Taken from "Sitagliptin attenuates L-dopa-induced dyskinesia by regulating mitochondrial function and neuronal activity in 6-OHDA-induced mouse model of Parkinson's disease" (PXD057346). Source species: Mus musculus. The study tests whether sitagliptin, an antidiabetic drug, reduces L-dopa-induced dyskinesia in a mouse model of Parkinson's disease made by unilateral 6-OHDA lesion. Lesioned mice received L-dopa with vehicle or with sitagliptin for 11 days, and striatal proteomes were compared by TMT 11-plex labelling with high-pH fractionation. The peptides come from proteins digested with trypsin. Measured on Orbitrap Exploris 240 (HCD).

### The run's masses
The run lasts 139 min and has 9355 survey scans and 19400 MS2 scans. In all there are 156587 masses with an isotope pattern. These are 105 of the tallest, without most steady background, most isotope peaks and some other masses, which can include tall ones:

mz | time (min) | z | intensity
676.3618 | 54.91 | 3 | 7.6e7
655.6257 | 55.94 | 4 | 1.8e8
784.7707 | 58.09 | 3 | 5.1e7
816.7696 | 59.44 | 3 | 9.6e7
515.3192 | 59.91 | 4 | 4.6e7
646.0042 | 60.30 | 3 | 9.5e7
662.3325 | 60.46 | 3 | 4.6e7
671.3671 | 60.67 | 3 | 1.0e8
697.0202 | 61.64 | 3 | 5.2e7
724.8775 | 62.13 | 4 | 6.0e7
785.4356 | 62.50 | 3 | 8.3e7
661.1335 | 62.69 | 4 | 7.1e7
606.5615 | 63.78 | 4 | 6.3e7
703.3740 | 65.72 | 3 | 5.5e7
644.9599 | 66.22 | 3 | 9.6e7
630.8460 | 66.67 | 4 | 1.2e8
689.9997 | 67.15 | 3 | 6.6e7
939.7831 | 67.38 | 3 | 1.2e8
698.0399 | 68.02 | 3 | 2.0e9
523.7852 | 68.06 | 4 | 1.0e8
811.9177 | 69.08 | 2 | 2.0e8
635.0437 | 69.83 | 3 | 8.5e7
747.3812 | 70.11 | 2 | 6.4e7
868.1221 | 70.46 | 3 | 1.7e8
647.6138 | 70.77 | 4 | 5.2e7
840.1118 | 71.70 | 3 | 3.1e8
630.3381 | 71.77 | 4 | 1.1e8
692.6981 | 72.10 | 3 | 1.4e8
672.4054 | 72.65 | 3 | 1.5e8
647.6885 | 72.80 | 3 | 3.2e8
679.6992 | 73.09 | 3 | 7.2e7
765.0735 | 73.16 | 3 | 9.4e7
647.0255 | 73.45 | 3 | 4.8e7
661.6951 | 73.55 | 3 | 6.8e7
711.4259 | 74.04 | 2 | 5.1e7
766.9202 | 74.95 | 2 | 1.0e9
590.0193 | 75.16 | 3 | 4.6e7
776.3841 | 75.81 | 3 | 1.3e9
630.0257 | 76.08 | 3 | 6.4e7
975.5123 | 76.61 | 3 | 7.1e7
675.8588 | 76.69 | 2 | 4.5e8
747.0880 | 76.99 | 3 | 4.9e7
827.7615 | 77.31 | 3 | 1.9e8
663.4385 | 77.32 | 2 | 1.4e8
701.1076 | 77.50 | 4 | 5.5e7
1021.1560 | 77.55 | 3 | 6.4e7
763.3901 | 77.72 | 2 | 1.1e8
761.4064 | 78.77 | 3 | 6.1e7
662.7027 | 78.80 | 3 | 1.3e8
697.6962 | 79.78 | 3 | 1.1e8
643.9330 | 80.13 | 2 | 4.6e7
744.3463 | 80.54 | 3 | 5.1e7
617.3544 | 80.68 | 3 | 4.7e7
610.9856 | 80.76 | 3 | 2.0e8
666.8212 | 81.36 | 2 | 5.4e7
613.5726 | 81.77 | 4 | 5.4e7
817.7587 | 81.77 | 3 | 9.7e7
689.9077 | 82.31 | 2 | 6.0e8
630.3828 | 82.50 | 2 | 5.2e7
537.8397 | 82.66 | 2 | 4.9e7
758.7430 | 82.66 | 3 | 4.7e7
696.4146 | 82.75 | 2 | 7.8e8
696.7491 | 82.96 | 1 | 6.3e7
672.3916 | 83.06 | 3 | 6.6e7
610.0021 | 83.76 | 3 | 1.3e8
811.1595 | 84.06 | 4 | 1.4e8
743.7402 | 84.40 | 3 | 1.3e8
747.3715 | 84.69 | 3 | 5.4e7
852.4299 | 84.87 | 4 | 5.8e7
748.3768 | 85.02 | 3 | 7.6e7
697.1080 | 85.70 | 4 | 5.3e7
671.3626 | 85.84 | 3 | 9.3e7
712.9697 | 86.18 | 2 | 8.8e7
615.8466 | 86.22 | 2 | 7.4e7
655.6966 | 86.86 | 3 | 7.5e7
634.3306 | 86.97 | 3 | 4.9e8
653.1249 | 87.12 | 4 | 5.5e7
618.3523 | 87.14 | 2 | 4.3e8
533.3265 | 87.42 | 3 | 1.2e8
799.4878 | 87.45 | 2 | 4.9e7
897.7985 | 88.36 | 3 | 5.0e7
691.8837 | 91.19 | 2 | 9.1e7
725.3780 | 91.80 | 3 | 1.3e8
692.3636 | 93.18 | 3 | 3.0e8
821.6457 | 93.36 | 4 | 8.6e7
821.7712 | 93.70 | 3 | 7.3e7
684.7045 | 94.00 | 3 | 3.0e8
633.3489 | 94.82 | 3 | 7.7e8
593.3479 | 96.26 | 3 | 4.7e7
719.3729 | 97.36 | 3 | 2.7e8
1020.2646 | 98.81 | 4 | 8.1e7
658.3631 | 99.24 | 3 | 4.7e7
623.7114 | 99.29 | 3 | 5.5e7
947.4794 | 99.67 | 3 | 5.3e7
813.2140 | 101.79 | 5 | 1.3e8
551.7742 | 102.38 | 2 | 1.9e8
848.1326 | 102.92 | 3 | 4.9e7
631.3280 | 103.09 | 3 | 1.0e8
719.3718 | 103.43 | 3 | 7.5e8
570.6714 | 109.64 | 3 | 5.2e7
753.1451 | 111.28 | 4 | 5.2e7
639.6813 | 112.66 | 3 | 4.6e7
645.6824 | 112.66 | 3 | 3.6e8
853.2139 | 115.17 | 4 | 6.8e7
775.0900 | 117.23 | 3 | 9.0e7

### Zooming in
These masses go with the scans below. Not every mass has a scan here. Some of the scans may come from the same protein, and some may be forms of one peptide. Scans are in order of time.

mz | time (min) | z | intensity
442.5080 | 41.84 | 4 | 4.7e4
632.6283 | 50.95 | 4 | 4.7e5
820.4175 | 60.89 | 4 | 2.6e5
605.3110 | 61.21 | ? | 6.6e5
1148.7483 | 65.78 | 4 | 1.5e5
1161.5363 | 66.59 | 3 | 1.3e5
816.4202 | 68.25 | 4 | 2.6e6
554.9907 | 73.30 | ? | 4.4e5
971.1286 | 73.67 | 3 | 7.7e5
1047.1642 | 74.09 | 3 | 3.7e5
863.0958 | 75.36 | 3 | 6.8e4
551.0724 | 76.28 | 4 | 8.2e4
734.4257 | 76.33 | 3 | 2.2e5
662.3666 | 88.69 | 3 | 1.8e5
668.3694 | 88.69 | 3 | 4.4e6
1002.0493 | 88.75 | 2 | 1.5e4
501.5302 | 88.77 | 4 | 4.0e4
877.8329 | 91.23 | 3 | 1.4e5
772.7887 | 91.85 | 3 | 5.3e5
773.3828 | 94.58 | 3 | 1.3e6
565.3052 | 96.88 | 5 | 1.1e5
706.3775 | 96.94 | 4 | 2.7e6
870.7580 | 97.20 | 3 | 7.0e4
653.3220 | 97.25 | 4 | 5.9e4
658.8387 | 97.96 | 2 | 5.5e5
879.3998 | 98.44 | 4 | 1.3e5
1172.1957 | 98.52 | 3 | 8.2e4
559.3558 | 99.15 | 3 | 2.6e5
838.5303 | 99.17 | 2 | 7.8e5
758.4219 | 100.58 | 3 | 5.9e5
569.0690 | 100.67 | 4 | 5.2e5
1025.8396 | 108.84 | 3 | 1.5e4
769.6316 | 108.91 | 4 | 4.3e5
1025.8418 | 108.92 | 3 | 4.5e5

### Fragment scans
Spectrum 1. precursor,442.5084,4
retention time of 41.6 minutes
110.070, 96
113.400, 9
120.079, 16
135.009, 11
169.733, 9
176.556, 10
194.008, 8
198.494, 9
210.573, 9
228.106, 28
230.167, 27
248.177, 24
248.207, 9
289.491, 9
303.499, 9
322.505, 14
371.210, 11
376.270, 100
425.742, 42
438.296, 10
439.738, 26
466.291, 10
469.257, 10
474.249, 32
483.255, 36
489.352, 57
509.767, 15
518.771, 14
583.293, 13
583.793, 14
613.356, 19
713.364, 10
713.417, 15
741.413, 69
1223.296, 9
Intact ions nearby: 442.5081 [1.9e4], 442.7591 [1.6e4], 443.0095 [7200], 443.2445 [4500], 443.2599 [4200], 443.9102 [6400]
Explained peaks: y1 376.27; y2 489.35; b2 466.29; b3 613.36; b4 741.41; b4²⁺ 371.21; b5²⁺ 439.74; b6²⁺ 483.26; b6³⁺ 322.51; b7²⁺ 518.77; b8²⁺ 583.29; b6-H2O²⁺ 474.25; b7-H2O²⁺ 509.77; a2 438.30; a4 713.42; imm H 110.07; imm F 120.08; whole tag 230.17; b8²⁺+i 583.79
Leading candidate: [TMT6plex]-VHFQHSAELIK[TMT6plex], probability 0.99
Protein: Inactive dipeptidyl peptidase 10 (Dpp10, Q6NXK7)

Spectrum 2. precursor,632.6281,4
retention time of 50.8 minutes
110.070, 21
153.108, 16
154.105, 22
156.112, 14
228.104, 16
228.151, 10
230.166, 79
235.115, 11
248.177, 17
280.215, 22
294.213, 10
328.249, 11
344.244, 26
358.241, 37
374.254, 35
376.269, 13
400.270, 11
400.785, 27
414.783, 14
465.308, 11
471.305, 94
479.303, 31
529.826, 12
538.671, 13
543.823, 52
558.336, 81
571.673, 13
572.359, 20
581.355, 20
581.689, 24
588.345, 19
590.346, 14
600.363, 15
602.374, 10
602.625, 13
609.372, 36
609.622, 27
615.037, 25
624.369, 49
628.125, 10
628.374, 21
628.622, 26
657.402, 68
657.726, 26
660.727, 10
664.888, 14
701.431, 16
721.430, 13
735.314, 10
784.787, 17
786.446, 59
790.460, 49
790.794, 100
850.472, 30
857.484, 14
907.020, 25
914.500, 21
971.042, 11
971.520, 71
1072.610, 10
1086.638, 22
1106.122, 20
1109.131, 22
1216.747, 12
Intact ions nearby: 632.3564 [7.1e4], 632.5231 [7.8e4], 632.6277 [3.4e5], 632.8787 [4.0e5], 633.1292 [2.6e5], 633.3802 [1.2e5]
Explained peaks: no ion series assigned
Leading candidate: not identified

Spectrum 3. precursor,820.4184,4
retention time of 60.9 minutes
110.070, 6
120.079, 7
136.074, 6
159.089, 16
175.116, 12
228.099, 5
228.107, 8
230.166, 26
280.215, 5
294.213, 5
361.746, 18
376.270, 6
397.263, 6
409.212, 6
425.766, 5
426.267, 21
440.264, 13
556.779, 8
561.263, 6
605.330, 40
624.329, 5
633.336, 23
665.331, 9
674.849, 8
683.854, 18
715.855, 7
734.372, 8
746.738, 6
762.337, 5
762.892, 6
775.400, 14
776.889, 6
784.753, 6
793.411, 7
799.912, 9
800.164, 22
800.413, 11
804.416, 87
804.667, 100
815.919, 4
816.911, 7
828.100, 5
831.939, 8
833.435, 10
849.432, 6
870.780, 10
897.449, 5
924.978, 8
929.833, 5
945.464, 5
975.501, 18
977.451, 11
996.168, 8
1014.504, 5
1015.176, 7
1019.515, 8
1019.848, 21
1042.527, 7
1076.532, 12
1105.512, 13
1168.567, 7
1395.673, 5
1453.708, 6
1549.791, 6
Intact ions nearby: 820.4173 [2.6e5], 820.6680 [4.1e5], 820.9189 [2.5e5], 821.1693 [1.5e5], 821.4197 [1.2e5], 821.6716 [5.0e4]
Explained peaks: y1 175.12; y3 409.21; y5 605.33; y6 734.37; y8 977.45; y9 1105.51; y11 1549.79; y11²⁺ 775.40; y12²⁺ 831.94; y13²⁺ 924.98; y14²⁺ 975.50; y16²⁺ 1076.53; b1²⁺ 294.21; b3²⁺ 440.26; b7²⁺ 665.33; b8²⁺ 715.86; p-CH4SO⁴⁺ 804.42; p-H2O⁴⁺ 815.92; imm F 120.08; imm Y 136.07; imm W 159.09; whole tag 230.17; p-CH4SO⁴⁺+i 804.67
Leading candidate: [TMT6plex]-K[TMT6plex]YEM[Oxidation]TSDTWLSK[TMT6plex]QNEEPVFSR, probability 0.99
Protein: Inactive dipeptidyl peptidase 10 (Dpp10, Q6NXK7)

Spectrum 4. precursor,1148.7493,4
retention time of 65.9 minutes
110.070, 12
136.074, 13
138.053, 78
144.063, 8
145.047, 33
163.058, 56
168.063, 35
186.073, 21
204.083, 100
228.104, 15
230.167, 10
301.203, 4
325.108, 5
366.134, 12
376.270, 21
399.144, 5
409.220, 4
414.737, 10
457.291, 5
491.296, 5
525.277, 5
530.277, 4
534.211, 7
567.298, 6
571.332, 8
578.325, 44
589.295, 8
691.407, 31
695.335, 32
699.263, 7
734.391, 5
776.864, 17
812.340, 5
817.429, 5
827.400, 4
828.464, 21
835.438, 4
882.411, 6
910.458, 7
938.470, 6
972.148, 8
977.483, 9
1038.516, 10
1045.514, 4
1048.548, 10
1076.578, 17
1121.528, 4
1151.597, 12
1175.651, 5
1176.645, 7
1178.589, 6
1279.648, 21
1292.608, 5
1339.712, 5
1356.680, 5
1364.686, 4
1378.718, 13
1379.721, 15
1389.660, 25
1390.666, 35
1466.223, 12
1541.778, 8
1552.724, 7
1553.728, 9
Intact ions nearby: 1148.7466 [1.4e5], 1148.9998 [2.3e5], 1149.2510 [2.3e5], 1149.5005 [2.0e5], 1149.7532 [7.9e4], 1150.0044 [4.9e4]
Explained peaks: no ion series assigned
Leading candidate: unidentified

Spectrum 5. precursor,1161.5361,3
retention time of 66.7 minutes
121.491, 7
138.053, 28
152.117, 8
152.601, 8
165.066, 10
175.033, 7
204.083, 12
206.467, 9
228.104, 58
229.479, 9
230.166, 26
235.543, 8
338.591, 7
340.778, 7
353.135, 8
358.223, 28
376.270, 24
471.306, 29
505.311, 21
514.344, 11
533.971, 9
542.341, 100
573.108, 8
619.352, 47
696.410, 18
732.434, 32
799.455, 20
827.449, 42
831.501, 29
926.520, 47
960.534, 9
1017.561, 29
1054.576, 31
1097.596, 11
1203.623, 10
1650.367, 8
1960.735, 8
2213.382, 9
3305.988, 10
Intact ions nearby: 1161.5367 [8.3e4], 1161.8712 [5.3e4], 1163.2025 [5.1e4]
Explained peaks: y1 376.27; y2 505.31; y3 619.35; y4 732.43; y5 831.50; y6 960.53; y7 1017.56; y9 1203.62; b1 358.22; b2 471.31; b3 542.34; b5 696.41; b6 827.45; b7 926.52; b8 1054.58; a3 514.34; a6 799.46; whole tag 230.17
Leading candidate: [TMT6plex]-QLAPGMVQQM[Oxidation]QSVC[Carbamidomethyl]SDC[Carbamidomethyl]NGEGEVINEK[TMT6plex], probability 0.99
Protein: DnaJ homolog subfamily A member 2 (Dnaja2, Q9QYJ0)

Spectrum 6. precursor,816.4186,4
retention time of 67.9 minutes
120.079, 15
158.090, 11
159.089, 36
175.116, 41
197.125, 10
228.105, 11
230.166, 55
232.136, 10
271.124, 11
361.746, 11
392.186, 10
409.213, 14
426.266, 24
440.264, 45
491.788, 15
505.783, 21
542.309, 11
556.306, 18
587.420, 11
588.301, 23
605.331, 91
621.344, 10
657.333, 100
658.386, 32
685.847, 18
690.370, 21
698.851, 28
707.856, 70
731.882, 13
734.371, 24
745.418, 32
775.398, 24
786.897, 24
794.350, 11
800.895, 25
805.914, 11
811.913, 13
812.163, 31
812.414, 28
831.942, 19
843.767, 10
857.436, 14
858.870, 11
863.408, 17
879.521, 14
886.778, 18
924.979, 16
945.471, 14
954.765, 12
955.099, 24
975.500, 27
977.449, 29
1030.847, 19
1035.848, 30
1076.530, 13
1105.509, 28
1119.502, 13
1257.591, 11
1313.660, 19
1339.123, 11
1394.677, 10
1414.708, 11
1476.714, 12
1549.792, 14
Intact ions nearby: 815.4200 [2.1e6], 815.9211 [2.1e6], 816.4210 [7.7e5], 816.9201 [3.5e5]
Relative to scan 3, the neutral mass is about 16.00 Da lighter. Recurring here: scan 3's y8, y9, y11, y11²⁺, y12²⁺, y13²⁺, y14²⁺ and y16²⁺. Moved by the same mass, divided by the ion's charge: scan 3's b7²⁺ to 657.33, b8²⁺ to 707.86.
Explained peaks: y1 175.12; y3 409.21; y5 605.33; y6 734.37; y7 863.41; y8 977.45; y9 1105.51; y10²⁺ 731.88; y11 1549.79; y11²⁺ 775.40; y12²⁺ 831.94; y13²⁺ 924.98; y14²⁺ 975.50; y16²⁺ 1076.53; b1 587.42; b3 879.52; b3²⁺ 440.26; b4²⁺ 505.78; b5²⁺ 556.31; b7 1313.66; b7²⁺ 657.33; b8 1414.71; b8²⁺ 707.86; b9²⁺ 800.90; b10²⁺ 857.44; b15³⁺ 843.77; b16³⁺ 886.78; y1-NH3 158.09; y3-NH3 392.19; y5-NH3 588.30; b8-H2O²⁺ 698.85; p-H2O⁴⁺ 811.91; p-NH3⁴⁺ 812.16; PV internal 197.13; imm F 120.08; imm W 159.09; whole tag 230.17; p-NH3⁴⁺+i 812.41
Leading candidate: [TMT6plex]-K[TMT6plex]YEMTSDTWLSK[TMT6plex]QNEEPVFSR, probability 0.99
Protein: Inactive dipeptidyl peptidase 10 (Dpp10, Q6NXK7)

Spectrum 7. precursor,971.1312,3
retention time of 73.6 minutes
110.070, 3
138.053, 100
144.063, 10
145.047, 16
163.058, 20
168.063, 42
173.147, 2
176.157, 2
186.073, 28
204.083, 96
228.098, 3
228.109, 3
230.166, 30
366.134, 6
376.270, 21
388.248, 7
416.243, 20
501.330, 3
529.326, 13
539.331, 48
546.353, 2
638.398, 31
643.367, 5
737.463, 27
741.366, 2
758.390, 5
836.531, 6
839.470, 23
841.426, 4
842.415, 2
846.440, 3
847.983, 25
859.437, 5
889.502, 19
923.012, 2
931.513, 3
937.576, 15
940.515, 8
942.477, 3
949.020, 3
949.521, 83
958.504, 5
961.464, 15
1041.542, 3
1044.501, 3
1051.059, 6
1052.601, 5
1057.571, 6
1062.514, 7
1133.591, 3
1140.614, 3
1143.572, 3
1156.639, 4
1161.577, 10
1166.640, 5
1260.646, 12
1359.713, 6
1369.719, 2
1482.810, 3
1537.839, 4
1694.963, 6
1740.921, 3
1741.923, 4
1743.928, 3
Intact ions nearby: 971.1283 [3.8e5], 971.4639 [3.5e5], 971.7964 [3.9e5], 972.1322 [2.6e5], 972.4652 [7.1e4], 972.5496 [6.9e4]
Explained peaks: y1 376.27; y2 539.33; y3 638.40; y4 737.46; y5 836.53; y6 937.58; y7 1052.60; y8 1166.64; b1 416.24; b2 529.33; b3 643.37; b4 758.39; b5 859.44; b6 958.50; b7 1057.57; b8 1156.64; b4-NH3 741.37; b5-H2O 841.43; b5-NH3 842.42; a1 388.25; a2 501.33; ox HexNAc fragment 138.05; ox HexNAc fragment 144.06; ox HexNAc-2H2O 168.06; ox HexNAc-H2O 186.07; ox HexNAc 204.08; ox HexHexNAc 366.13; Y0²⁺ 847.98; Y1²⁺ 949.52; Y2²⁺ 1051.06; Y0 1694.96; whole tag 230.17
Leading candidate: [TMT6plex]-WINDTVVVYK[TMT6plex] with an N-glycan of about 1216 Da, composition not settled, probability 0.90
Protein: Inactive dipeptidyl peptidase 10 (Dpp10, Q6NXK7)

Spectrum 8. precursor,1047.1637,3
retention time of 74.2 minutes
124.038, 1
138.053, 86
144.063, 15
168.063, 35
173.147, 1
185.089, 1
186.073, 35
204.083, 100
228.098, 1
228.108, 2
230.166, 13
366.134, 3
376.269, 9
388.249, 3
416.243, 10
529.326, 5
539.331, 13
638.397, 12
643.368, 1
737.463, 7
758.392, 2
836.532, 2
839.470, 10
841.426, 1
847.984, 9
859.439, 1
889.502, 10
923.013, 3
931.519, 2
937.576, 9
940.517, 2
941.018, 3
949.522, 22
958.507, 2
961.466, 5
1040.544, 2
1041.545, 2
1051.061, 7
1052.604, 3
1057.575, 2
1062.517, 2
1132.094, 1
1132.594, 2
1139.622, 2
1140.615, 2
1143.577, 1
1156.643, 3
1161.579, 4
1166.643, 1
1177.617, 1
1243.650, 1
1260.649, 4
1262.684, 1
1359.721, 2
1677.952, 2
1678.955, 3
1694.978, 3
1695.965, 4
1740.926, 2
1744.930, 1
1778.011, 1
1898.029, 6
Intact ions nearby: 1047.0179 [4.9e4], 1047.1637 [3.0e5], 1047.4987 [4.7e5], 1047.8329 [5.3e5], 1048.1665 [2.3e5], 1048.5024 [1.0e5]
Explained peaks: y1 376.27; y2 539.33; y3 638.40; y4 737.46; y5 836.53; y6 937.58; y7 1052.60; y8 1166.64; b1 416.24; b2 529.33; b3 643.37; b4 758.39; b5 859.44; b6 958.51; b7 1057.58; b8 1156.64; b5-H2O 841.43; b7-NH3 1040.54; b8-NH3 1139.62; a1 388.25; ox HexNAc fragment 138.05; ox HexNAc fragment 144.06; ox HexNAc-2H2O 168.06; ox HexNAc-H2O 186.07; ox HexNAc 204.08; ox HexHexNAc 366.13; Y0²⁺ 847.98; Y1²⁺ 949.52; Y2²⁺ 1051.06; Y3²⁺ 1132.09; Y0 1694.98; whole tag 230.17; b7-NH3+i 1041.55; Y3²⁺+i 1132.59
Leading candidate: [TMT6plex]-WINDTVVVYK[TMT6plex] with an N-glycan of about 1444 Da, composition not settled, probability 0.90
Protein: Inactive dipeptidyl peptidase 10 (Dpp10, Q6NXK7)

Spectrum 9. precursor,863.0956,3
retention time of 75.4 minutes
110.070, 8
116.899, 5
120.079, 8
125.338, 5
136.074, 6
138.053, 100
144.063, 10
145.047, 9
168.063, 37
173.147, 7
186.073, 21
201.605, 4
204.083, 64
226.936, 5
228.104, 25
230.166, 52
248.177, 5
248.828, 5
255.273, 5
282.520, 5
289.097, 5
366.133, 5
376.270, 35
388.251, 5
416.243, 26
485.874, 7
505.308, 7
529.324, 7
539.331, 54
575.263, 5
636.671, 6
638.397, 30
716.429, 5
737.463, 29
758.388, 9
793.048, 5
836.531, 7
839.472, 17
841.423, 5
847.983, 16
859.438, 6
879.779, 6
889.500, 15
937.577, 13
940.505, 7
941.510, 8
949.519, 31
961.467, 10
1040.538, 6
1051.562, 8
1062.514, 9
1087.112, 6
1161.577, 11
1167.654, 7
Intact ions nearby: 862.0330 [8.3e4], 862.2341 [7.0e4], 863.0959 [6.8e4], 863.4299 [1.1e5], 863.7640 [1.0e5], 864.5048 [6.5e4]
Explained peaks: y1 376.27; y2 539.33; y3 638.40; y4 737.46; y5 836.53; y6 937.58; b1 416.24; b2 529.32; b5 859.44; a1 388.25; ox HexNAc fragment 138.05; ox HexNAc fragment 144.06; ox HexNAc-2H2O 168.06; ox HexNAc-H2O 186.07; ox HexNAc 204.08; ox HexHexNAc 366.13; Y0²⁺ 847.98; Y1²⁺ 949.52; imm Y 136.07; whole tag 230.17
Leading candidate: [TMT6plex]-WINDTVVVYK[TMT6plex], glycosylated (about 892 Da of glycan, composition uncertain), probability 0.90
Protein: Inactive dipeptidyl peptidase 10 (Dpp10, Q6NXK7)

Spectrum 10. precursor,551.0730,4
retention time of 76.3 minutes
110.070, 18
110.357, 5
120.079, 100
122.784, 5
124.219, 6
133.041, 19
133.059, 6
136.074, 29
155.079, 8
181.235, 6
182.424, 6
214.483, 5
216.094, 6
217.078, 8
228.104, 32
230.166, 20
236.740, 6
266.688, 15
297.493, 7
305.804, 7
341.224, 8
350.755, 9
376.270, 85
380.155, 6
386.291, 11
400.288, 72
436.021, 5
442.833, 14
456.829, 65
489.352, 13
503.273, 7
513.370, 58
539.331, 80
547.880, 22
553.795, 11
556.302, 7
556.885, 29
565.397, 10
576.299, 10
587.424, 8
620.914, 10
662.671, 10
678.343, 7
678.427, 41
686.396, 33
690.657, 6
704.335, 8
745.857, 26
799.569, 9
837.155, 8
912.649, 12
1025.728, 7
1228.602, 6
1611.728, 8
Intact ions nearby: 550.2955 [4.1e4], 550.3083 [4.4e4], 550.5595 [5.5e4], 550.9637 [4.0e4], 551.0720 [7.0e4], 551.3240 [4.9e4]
Explained peaks: y1 376.27; y2 539.33; y3 686.40; b1 587.42; b2²⁺ 350.76; b3 799.57; b3²⁺ 400.29; b4 912.65; b4²⁺ 456.83; b5 1025.73; b5²⁺ 513.37; b6²⁺ 556.89; b7²⁺ 620.91; b8²⁺ 678.43; b6-H2O²⁺ 547.88; SQ internal 216.09; imm F 120.08; imm C(cam) 133.04; imm Y 136.07; whole tag 230.17
Leading candidate: [TMT6plex]-K[TMT6plex]LVILSQDC[Carbamidomethyl]FYK[TMT6plex], probability 0.99
Protein: Uridine-cytidine kinase 1 (Uck1, P52623)

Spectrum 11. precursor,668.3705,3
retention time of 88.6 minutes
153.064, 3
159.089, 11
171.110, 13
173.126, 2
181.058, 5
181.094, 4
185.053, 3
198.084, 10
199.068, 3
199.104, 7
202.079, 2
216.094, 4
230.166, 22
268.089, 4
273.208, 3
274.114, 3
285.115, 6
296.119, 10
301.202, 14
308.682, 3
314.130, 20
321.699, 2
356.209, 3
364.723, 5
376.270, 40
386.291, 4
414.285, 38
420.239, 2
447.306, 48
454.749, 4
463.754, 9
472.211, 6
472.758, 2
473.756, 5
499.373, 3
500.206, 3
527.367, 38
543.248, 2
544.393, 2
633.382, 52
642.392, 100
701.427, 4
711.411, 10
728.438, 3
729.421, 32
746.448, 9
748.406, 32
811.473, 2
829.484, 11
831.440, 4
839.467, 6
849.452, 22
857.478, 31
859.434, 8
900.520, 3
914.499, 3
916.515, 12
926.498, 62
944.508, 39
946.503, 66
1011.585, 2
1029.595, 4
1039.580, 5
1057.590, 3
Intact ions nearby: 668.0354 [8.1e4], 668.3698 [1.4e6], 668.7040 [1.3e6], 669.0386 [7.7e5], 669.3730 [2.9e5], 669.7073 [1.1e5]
Explained peaks: y1 376.27; y2 447.31; y3 633.38; y4 748.41; y5 849.45; y6 946.50; y6²⁺ 473.76; b1 301.20; b2 414.29; b3 527.37; b4 642.39; b5 729.42; b6 857.48; b7 944.51; b8 1057.59; y3-NH3²⁺ 308.68; y5-H2O 831.44; b5-H2O 711.41; b6-H2O 839.47; b7-H2O 926.50; b8-H2O 1039.58; a1 273.21; a2 386.29; a3 499.37; a5 701.43; a6 829.48; a7 916.52; a8 1029.60; PT-CO internal 171.11; PT-H2O internal 181.09; SQ-H2O internal 198.08; PT internal 199.10; SQ internal 216.09; PTD-H2O internal 296.12; PTD internal 314.13; PTDW internal 500.21; imm W 159.09; whole tag 230.17
Leading candidate: [TMT6plex]-ALLDSQSIPTDWAK[TMT6plex], probability 0.99
Protein: Choline O-acetyltransferase (Chat, Q03059)

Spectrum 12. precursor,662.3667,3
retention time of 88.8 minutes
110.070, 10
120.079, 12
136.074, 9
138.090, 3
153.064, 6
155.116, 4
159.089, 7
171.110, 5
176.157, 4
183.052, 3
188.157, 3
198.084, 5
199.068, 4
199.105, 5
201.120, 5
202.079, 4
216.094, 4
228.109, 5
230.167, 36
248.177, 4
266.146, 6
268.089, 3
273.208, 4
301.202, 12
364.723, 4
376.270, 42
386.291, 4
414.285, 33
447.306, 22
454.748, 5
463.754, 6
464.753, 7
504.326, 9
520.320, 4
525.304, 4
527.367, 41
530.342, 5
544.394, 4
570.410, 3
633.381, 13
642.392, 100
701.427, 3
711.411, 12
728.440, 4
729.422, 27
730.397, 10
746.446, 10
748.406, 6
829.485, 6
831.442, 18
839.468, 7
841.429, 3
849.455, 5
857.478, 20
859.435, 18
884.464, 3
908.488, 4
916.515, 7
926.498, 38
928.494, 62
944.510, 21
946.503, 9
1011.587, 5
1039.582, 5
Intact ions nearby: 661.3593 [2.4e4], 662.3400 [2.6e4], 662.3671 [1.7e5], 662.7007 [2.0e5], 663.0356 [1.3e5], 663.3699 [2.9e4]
Explained peaks: no ion series assigned
Leading candidate: unknown

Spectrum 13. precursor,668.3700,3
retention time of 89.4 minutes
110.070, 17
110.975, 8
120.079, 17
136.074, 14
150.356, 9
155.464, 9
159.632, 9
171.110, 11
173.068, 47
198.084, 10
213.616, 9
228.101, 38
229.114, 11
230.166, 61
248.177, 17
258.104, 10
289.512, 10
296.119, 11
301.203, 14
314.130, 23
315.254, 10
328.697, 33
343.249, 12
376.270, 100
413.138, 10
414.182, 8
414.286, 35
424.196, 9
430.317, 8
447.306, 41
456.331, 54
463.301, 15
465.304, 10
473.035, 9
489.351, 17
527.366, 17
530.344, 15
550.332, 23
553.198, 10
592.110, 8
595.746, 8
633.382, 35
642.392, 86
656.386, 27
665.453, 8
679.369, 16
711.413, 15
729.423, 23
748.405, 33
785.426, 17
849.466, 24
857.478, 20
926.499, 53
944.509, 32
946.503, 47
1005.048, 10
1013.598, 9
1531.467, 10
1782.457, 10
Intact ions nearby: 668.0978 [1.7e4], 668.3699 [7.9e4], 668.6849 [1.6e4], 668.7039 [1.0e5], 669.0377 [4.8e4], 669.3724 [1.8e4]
Same precursor as scan 11. Recurring here: scan 11's b5, b6, b7, y1, y2, y3, y4 and y6.
Explained peaks: y1 376.27; y2 447.31; y3 633.38; y4 748.41; y6 946.50; b1 301.20; b2 414.29; b3 527.37; b4 642.39; b5 729.42; b6 857.48; b7 944.51; b5-H2O 711.41; b7-H2O 926.50; LD internal 229.11; PTD-H2O internal 296.12; PTD internal 314.13; whole tag 230.17
Leading candidate: [TMT6plex]-ALLDSQSIPTDWAK[TMT6plex], probability 0.99
Protein: Choline O-acetyltransferase (Chat, Q03059)

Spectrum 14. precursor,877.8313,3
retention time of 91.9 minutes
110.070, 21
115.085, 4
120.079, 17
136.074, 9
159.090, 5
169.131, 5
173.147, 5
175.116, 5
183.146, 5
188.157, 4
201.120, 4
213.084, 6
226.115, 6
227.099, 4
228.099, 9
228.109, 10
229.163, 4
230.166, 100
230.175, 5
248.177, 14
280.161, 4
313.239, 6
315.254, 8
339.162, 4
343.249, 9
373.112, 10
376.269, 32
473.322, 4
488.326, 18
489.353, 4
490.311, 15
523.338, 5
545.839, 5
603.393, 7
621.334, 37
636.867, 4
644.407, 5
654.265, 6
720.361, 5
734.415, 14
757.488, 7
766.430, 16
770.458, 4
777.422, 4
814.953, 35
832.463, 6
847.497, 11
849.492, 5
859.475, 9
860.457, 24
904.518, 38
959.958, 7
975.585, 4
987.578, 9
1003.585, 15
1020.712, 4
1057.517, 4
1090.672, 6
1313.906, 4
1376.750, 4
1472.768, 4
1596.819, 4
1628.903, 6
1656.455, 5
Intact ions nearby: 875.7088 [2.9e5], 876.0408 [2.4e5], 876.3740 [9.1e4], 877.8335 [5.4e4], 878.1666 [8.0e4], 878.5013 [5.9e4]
Explained peaks: y1 376.27; y4²⁺ 488.33; y5 1090.67; y5²⁺ 545.84; y10²⁺ 766.43; y11 1628.90; y11²⁺ 814.95; b1 343.25; b3 621.33; b4 734.42; b5 847.50; b6 904.52; b7 1003.59; a1 315.25; a7 975.59; PGA internal 226.12; imm Y 136.07; whole tag 230.17
Leading candidate: [TMT6plex]-LYDILGVPPGASEN[Deamidated]ELK[TMT6plex]K[TMT6plex], probability 0.95
Protein: DnaJ homolog subfamily A member 2 (Dnaja2, Q9QYJ0)

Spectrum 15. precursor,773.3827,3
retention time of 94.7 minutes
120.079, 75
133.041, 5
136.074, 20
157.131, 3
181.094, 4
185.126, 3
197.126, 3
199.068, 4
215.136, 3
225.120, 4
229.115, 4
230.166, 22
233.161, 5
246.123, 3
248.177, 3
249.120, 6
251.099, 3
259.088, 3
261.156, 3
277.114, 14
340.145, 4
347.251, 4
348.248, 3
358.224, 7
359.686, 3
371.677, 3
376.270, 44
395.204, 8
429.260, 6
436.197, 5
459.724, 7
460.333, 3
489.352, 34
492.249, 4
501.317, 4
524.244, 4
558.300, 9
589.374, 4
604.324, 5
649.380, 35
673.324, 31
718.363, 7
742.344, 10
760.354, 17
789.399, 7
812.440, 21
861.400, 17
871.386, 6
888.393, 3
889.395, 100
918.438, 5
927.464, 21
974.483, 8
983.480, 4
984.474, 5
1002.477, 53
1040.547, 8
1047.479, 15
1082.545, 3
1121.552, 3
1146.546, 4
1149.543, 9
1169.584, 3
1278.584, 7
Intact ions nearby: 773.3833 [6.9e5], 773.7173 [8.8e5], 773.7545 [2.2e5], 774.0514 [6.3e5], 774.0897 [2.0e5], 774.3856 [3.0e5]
Explained peaks: y1 376.27; y2 489.35; y3 649.38; y4 812.44; y5 927.46; y6 1040.55; y7 1169.58; b1 358.22; b2 429.26; b3 558.30; b4 673.32; b5 760.35; b6 889.40; b7 1002.48; b8 1149.54; b9 1278.58; b5-H2O 742.34; b6-H2O 871.39; b7-H2O 984.47; a6 861.40; a7 974.48; a8 1121.55; LD internal 229.12; LF-CO internal 233.16; FE-CO internal 249.12; LF internal 261.16; FE internal 277.11; imm F 120.08; imm C(cam) 133.04; imm Y 136.07; whole tag 230.17
Leading candidate: [TMT6plex]-QAEDSELFELDYC[Carbamidomethyl]LK[TMT6plex], probability 0.99
Protein: Insulin receptor (Insr, P15208)

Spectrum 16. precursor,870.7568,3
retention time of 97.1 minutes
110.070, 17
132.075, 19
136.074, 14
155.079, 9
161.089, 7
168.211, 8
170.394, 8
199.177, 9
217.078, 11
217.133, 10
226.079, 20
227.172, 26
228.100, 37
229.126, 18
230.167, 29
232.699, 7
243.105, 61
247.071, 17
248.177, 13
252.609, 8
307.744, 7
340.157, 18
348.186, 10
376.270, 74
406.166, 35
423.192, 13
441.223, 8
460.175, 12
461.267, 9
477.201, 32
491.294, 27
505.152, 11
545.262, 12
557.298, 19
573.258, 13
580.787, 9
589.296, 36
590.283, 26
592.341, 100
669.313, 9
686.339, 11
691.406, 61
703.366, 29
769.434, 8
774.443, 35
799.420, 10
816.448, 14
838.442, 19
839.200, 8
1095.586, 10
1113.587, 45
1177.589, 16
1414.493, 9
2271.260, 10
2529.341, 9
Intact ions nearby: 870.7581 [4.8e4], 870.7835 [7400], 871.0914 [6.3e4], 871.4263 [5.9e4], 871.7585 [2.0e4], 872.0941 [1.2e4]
Explained peaks: y1 376.27; y2 491.29; y3 592.34; y4 691.41; y5 838.44; y9 1177.59; y9²⁺ 589.30; b2 243.11; b3 406.17; b4 477.20; b5 590.28; b6 703.37; b7 816.45; y5-CH4SO 774.44; y9-CH4SO 1113.59; y9-CH4SO²⁺ 557.30; y9-NH3²⁺ 580.79; b2-NH3 226.08; b4-NH3 460.18; b5-NH3 573.26; b6-NH3 686.34; b7-NH3 799.42; PG internal 155.08; LL-CO internal 199.18; TD internal 217.08; LL internal 227.17; MD internal 247.07; PGGQ internal 340.16; YAL internal 348.19; YALL internal 461.27; MDEE internal 505.15; imm Y 136.07; whole tag 230.17
Leading candidate: NQYALLLIMDEEPGGQM[Oxidation]VTDK[TMT6plex], probability 0.99
Protein: Inactive dipeptidyl peptidase 10 (Dpp10, Q6NXK7)

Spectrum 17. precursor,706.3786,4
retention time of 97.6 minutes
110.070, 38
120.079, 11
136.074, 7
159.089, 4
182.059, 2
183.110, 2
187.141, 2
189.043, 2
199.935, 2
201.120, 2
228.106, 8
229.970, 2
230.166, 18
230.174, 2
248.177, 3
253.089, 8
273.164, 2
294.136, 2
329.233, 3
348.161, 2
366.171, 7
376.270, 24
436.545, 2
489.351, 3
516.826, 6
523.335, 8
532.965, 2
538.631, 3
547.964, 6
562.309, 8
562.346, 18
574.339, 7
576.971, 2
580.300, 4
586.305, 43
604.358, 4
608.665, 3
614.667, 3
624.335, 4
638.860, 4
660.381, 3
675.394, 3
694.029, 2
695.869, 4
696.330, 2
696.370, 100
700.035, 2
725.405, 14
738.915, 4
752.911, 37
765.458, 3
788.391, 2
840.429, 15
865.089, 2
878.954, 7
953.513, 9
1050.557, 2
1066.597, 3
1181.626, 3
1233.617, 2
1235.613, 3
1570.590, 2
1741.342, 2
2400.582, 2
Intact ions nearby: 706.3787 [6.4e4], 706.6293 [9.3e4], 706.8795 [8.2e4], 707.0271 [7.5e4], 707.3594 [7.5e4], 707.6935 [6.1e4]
Explained peaks: y1 376.27; y2 562.35; y3 725.41; y4 840.43; y5 953.51; y6 1066.60; y7 1181.63; b1 329.23; b3 604.36; b4 675.39; b5²⁺ 516.83; b6²⁺ 574.34; b7²⁺ 638.86; b8²⁺ 696.37; b9²⁺ 752.91; b10³⁺ 547.96; b11²⁺ 878.95; b11³⁺ 586.31; b14³⁺ 700.04; y2-NH3²⁺ 273.16; HD internal 253.09; DLH internal 366.17; imm H 110.07; imm F 120.08; imm Y 136.07; imm W 159.09; whole tag 230.17
Leading candidate: [TMT6plex]-VQFAK[TMT6plex]DEDLHDILDYWK[TMT6plex], probability 0.99
Protein: Protein ELFN1 (Elfn1, Q8C8T7) (or a close relative)

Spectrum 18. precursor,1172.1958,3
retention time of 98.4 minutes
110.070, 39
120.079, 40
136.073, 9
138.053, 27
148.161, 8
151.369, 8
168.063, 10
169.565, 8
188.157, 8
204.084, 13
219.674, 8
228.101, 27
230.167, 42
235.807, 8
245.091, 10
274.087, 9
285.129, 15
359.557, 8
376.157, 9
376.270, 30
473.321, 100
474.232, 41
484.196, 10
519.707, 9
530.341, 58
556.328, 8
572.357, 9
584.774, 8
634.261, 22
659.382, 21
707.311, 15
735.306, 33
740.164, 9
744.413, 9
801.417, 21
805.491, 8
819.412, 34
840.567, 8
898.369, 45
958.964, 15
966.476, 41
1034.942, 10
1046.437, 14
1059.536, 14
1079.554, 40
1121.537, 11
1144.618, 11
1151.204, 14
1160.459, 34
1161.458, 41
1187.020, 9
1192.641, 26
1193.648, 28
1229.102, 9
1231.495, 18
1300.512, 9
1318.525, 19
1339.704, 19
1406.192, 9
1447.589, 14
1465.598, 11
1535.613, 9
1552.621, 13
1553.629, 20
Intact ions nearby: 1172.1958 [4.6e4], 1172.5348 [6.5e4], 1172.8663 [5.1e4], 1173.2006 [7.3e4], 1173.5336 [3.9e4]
Explained peaks: y1 376.27; y2 473.32; y3 530.34; y4 659.38; y5 819.41; y6 966.48; y7 1079.55; y8 1192.64; y9 1339.70; b2 474.23; b3 634.26; b4 735.31; b5 898.37; b7 1160.46; b8 1231.50; b9 1318.53; b10 1465.60; b11 1552.62; b9-H2O 1300.51; b10-H2O 1447.59; a4 707.31; PM[Oxidation] internal 245.09; HF internal 285.13; imm H 110.07; imm F 120.08; imm Y 136.07; whole tag 230.17; b7+i 1161.46; y8+i 1193.65; b11+i 1553.63
Leading candidate: [TMT6plex]-EDC[Carbamidomethyl]TYFDASFSPM[Oxidation]NQHFLLFC[Carbamidomethyl]EGPK[TMT6plex], probability 0.99
Protein: Inactive dipeptidyl peptidase 10 (Dpp10, Q6NXK7)

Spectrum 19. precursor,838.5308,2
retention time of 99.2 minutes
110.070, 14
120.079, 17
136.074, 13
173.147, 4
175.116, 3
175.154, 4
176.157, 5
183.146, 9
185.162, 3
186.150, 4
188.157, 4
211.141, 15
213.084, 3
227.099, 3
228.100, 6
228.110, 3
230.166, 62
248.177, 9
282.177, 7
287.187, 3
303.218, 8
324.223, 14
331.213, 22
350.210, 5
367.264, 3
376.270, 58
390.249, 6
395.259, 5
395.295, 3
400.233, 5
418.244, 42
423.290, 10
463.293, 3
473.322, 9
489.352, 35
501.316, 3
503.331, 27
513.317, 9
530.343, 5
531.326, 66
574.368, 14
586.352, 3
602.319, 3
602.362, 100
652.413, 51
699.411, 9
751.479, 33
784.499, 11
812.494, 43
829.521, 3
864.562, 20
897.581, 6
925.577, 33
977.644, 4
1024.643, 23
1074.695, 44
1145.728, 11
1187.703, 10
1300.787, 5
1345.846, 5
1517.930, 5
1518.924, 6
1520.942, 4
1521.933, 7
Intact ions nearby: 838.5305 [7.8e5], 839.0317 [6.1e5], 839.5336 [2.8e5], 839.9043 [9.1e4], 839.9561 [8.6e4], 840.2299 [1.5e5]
Explained peaks: y1 376.27; y2 489.35; y3 652.41; y4 751.48; y5 864.56; y6 977.64; y7 1074.70; y8 1145.73; y10 1345.85; b1 331.21; b2 418.24; b3 531.33; b4 602.36; b5 699.41; b6 812.49; b7 925.58; b8 1024.64; b9 1187.70; b10 1300.79; b2-H2O 400.23; b3-H2O 513.32; a1 303.22; a2 390.25; a3 503.33; a4 574.37; a6 784.50; a7 897.58; p-H2O²⁺ 829.52; PI-CO internal 183.15; PI internal 211.14; LAP internal 282.18; PII internal 324.22; LAPI internal 395.26; PIIV internal 423.29; PIIVY internal 586.35; imm Y 136.07; whole tag 230.17
Leading candidate: [TMT6plex]-TSLAPIIVYIK[TMT6plex], probability 0.99
Protein: Voltage-dependent L-type calcium channel subunit beta-1 (Cacnb1, Q8R3Z5)

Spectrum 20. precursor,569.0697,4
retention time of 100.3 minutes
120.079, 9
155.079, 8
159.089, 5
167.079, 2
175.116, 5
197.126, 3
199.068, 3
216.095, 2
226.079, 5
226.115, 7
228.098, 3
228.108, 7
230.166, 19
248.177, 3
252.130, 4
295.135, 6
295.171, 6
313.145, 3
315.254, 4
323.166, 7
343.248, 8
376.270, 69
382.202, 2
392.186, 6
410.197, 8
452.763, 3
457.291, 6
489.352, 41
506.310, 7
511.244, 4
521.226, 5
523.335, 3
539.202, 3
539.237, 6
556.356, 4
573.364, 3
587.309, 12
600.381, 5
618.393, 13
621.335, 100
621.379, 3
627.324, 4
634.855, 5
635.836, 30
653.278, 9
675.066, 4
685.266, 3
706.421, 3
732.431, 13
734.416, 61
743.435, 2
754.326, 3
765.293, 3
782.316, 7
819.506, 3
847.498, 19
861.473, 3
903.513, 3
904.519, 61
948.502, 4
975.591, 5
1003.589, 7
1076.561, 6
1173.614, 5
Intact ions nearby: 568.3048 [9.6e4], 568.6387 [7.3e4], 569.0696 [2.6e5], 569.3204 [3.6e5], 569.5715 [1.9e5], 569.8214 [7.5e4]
Relative to scan 14, this peptide measures about 358.22 Da lighter. The peaks in common include that scan's b1, b3, b4, b5, b6, b7 and y1. Moved by the same mass, divided by the ion's charge: that scan's y10²⁺ to 587.31 (y9²⁺ here), y11²⁺ to 635.84 (y10²⁺ here).
Explained peaks: y1 376.27; y2 489.35; y3 618.39; y4 732.43; y5 861.47; y6 948.50; y8 1076.56; y9 1173.61; y9²⁺ 587.31; y10²⁺ 635.84; b1 343.25; b2 506.31; b3 621.34; b4 734.42; b5 847.50; b6 904.52; b7 1003.59; y3-H2O 600.38; y10-NH3²⁺ 627.32; a1 315.25; a4 706.42; a5 819.51; a7 975.59; PG internal 155.08; VP internal 197.13; GAS internal 216.10; PGA internal 226.12; PPG internal 252.13; PGAS internal 313.15; PPGA internal 323.17; PPGAS internal 410.20; PPGASE internal 539.24; whole tag 230.17
Leading candidate: [TMT6plex]-LYDILGVPPGASENELK[TMT6plex], probability 0.99
Protein: DnaJ homolog subfamily A member 2 (Dnaja2, Q9QYJ0)

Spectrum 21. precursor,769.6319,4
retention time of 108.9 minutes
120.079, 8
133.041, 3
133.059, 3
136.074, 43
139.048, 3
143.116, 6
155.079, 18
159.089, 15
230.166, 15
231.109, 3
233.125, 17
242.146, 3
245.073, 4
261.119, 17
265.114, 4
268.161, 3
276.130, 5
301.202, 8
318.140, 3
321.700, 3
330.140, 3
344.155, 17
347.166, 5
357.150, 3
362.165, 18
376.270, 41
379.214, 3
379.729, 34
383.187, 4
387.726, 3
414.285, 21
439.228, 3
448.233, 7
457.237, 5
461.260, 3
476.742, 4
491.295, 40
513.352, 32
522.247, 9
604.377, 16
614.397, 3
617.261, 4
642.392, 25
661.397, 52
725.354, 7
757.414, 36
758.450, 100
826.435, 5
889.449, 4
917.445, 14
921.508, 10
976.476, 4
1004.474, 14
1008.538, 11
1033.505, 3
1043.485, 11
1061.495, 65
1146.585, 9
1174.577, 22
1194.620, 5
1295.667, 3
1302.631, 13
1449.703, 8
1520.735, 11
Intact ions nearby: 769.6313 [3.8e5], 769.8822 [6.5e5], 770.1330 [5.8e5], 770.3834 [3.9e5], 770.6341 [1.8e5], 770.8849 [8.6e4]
Explained peaks: y1 376.27; y2 491.30; y3 604.38; y4 661.40; y5 758.45; y5²⁺ 379.73; y6 921.51; y6²⁺ 461.26; y7 1008.54; y8 1194.62; y9 1295.67; b1 301.20; b2 414.29; b3 513.35; b4 642.39; b5 757.41; b6 917.45; b7 1004.47; b8 1061.50; b9 1174.58; b10 1302.63; b11 1449.70; b12 1520.74; b8-H2O 1043.49; a4 614.40; a6 889.45; a7 976.48; a8 1033.51; a9 1146.59; PG internal 155.08; PY-CO internal 233.13; IQ internal 242.15; ED internal 245.07; PY internal 261.12; YT internal 265.11; PGI internal 268.16; QF internal 276.13; YPG internal 318.14; PYT-H2O internal 344.16; QFA internal 347.17; PYT internal 362.17; PGID internal 383.19; imm F 120.08; imm C(cam) 133.04; imm Y 136.07; imm W 159.09; whole tag 230.17
Leading candidate: [TMT6plex]-AIVEDC[Carbamidomethyl]SGIQFAPYTWSYPGIDK[TMT6plex], probability 0.99
Protein: Tubulin-specific chaperone C (Tbcc, Q8VCN9)

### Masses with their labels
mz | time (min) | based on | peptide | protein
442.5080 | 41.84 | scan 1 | [TMT6plex]-VHFQHSAELIK[TMT6plex] | Dpp10
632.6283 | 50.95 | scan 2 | unassigned | -
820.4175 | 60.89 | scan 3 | [TMT6plex]-K[TMT6plex]YEM[Oxidation]TSDTWLSK[TMT6plex]QNEEPVFSR | Dpp10
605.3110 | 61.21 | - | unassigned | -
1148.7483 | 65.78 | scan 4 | unassigned | -
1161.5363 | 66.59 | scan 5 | [TMT6plex]-QLAPGMVQQM[Oxidation]QSVC[Carbamidomethyl]SDC[Carbamidomethyl]NGEGEVINEK[TMT6plex] | Dnaja2
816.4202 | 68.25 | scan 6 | [TMT6plex]-K[TMT6plex]YEMTSDTWLSK[TMT6plex]QNEEPVFSR | Dpp10
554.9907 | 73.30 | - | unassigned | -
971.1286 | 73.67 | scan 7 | [TMT6plex]-WINDTVVVYK[TMT6plex] with an N-glycan of about 1216 Da, composition not settled | Dpp10
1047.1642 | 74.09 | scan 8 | [TMT6plex]-WINDTVVVYK[TMT6plex], glycosylated (about 1444 Da of glycan, composition uncertain) | Dpp10
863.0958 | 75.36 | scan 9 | [TMT6plex]-WINDTVVVYK[TMT6plex] carrying about 892 Da of N-glycan of unsettled composition | Dpp10
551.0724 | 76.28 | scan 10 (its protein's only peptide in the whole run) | [TMT6plex]-K[TMT6plex]LVILSQDC[Carbamidomethyl]FYK[TMT6plex] | Uck1 (rests on one peptide)
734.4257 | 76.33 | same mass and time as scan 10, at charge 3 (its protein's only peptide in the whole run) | [TMT6plex]-K[TMT6plex]LVILSQDC[Carbamidomethyl]FYK[TMT6plex] | Uck1 (rests on one peptide)
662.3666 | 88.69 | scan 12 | unassigned | -
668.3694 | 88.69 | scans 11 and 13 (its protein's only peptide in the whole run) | [TMT6plex]-ALLDSQSIPTDWAK[TMT6plex] | Chat (rests on one peptide)
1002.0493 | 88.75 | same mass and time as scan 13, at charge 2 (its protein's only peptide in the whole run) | [TMT6plex]-ALLDSQSIPTDWAK[TMT6plex] | Chat (rests on one peptide)
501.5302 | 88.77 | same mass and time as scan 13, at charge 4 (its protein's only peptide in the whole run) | [TMT6plex]-ALLDSQSIPTDWAK[TMT6plex] | Chat (rests on one peptide)
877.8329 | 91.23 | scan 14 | [TMT6plex]-LYDILGVPPGASEN[Deamidated]ELK[TMT6plex]K[TMT6plex] | Dnaja2
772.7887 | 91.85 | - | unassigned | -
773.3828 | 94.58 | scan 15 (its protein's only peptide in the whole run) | [TMT6plex]-QAEDSELFELDYC[Carbamidomethyl]LK[TMT6plex] | Insr (rests on one peptide)
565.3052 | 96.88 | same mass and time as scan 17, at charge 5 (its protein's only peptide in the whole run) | [TMT6plex]-VQFAK[TMT6plex]DEDLHDILDYWK[TMT6plex] | Elfn1 (or a close relative) (rests on one peptide)
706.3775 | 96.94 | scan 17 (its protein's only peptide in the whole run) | [TMT6plex]-VQFAK[TMT6plex]DEDLHDILDYWK[TMT6plex] | Elfn1 (or a close relative) (rests on one peptide)
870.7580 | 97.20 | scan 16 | NQYALLLIMDEEPGGQM[Oxidation]VTDK[TMT6plex] | Dpp10
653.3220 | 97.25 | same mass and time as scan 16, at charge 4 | NQYALLLIMDEEPGGQM[Oxidation]VTDK[TMT6plex] | Dpp10
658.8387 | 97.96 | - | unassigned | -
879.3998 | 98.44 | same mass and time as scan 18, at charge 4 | [TMT6plex]-EDC[Carbamidomethyl]TYFDASFSPM[Oxidation]NQHFLLFC[Carbamidomethyl]EGPK[TMT6plex] | Dpp10
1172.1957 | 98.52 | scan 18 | [TMT6plex]-EDC[Carbamidomethyl]TYFDASFSPM[Oxidation]NQHFLLFC[Carbamidomethyl]EGPK[TMT6plex] | Dpp10
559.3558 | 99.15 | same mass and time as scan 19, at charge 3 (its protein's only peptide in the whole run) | [TMT6plex]-TSLAPIIVYIK[TMT6plex] | Cacnb1 (rests on one peptide)
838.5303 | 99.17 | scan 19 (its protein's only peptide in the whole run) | [TMT6plex]-TSLAPIIVYIK[TMT6plex] | Cacnb1 (rests on one peptide)
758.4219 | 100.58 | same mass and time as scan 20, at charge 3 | [TMT6plex]-LYDILGVPPGASENELK[TMT6plex] | Dnaja2
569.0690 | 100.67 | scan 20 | [TMT6plex]-LYDILGVPPGASENELK[TMT6plex] | Dnaja2
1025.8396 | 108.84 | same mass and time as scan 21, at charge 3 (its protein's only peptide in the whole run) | [TMT6plex]-AIVEDC[Carbamidomethyl]SGIQFAPYTWSYPGIDK[TMT6plex] | Tbcc (rests on one peptide)
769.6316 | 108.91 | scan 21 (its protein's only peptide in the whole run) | [TMT6plex]-AIVEDC[Carbamidomethyl]SGIQFAPYTWSYPGIDK[TMT6plex] | Tbcc (rests on one peptide)
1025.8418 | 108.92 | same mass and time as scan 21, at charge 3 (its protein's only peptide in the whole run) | [TMT6plex]-AIVEDC[Carbamidomethyl]SGIQFAPYTWSYPGIDK[TMT6plex] | Tbcc (rests on one peptide)

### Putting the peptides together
- Scans 1, 3, 6, 7, 8, 9, 16 and 18: 5 peptides of Inactive dipeptidyl peptidase 10 (Dpp10, Q6NXK7). These scans cover residues 89-98, 360-380, 474-498, 560-580 and 731-741 of its 797 residues.
- Scans 5, 14 and 20: 3 peptides of DnaJ homolog subfamily A member 2 (Dnaja2, Q9QYJ0). These scans cover residues 9-26 and 173-199 of its 412 residues.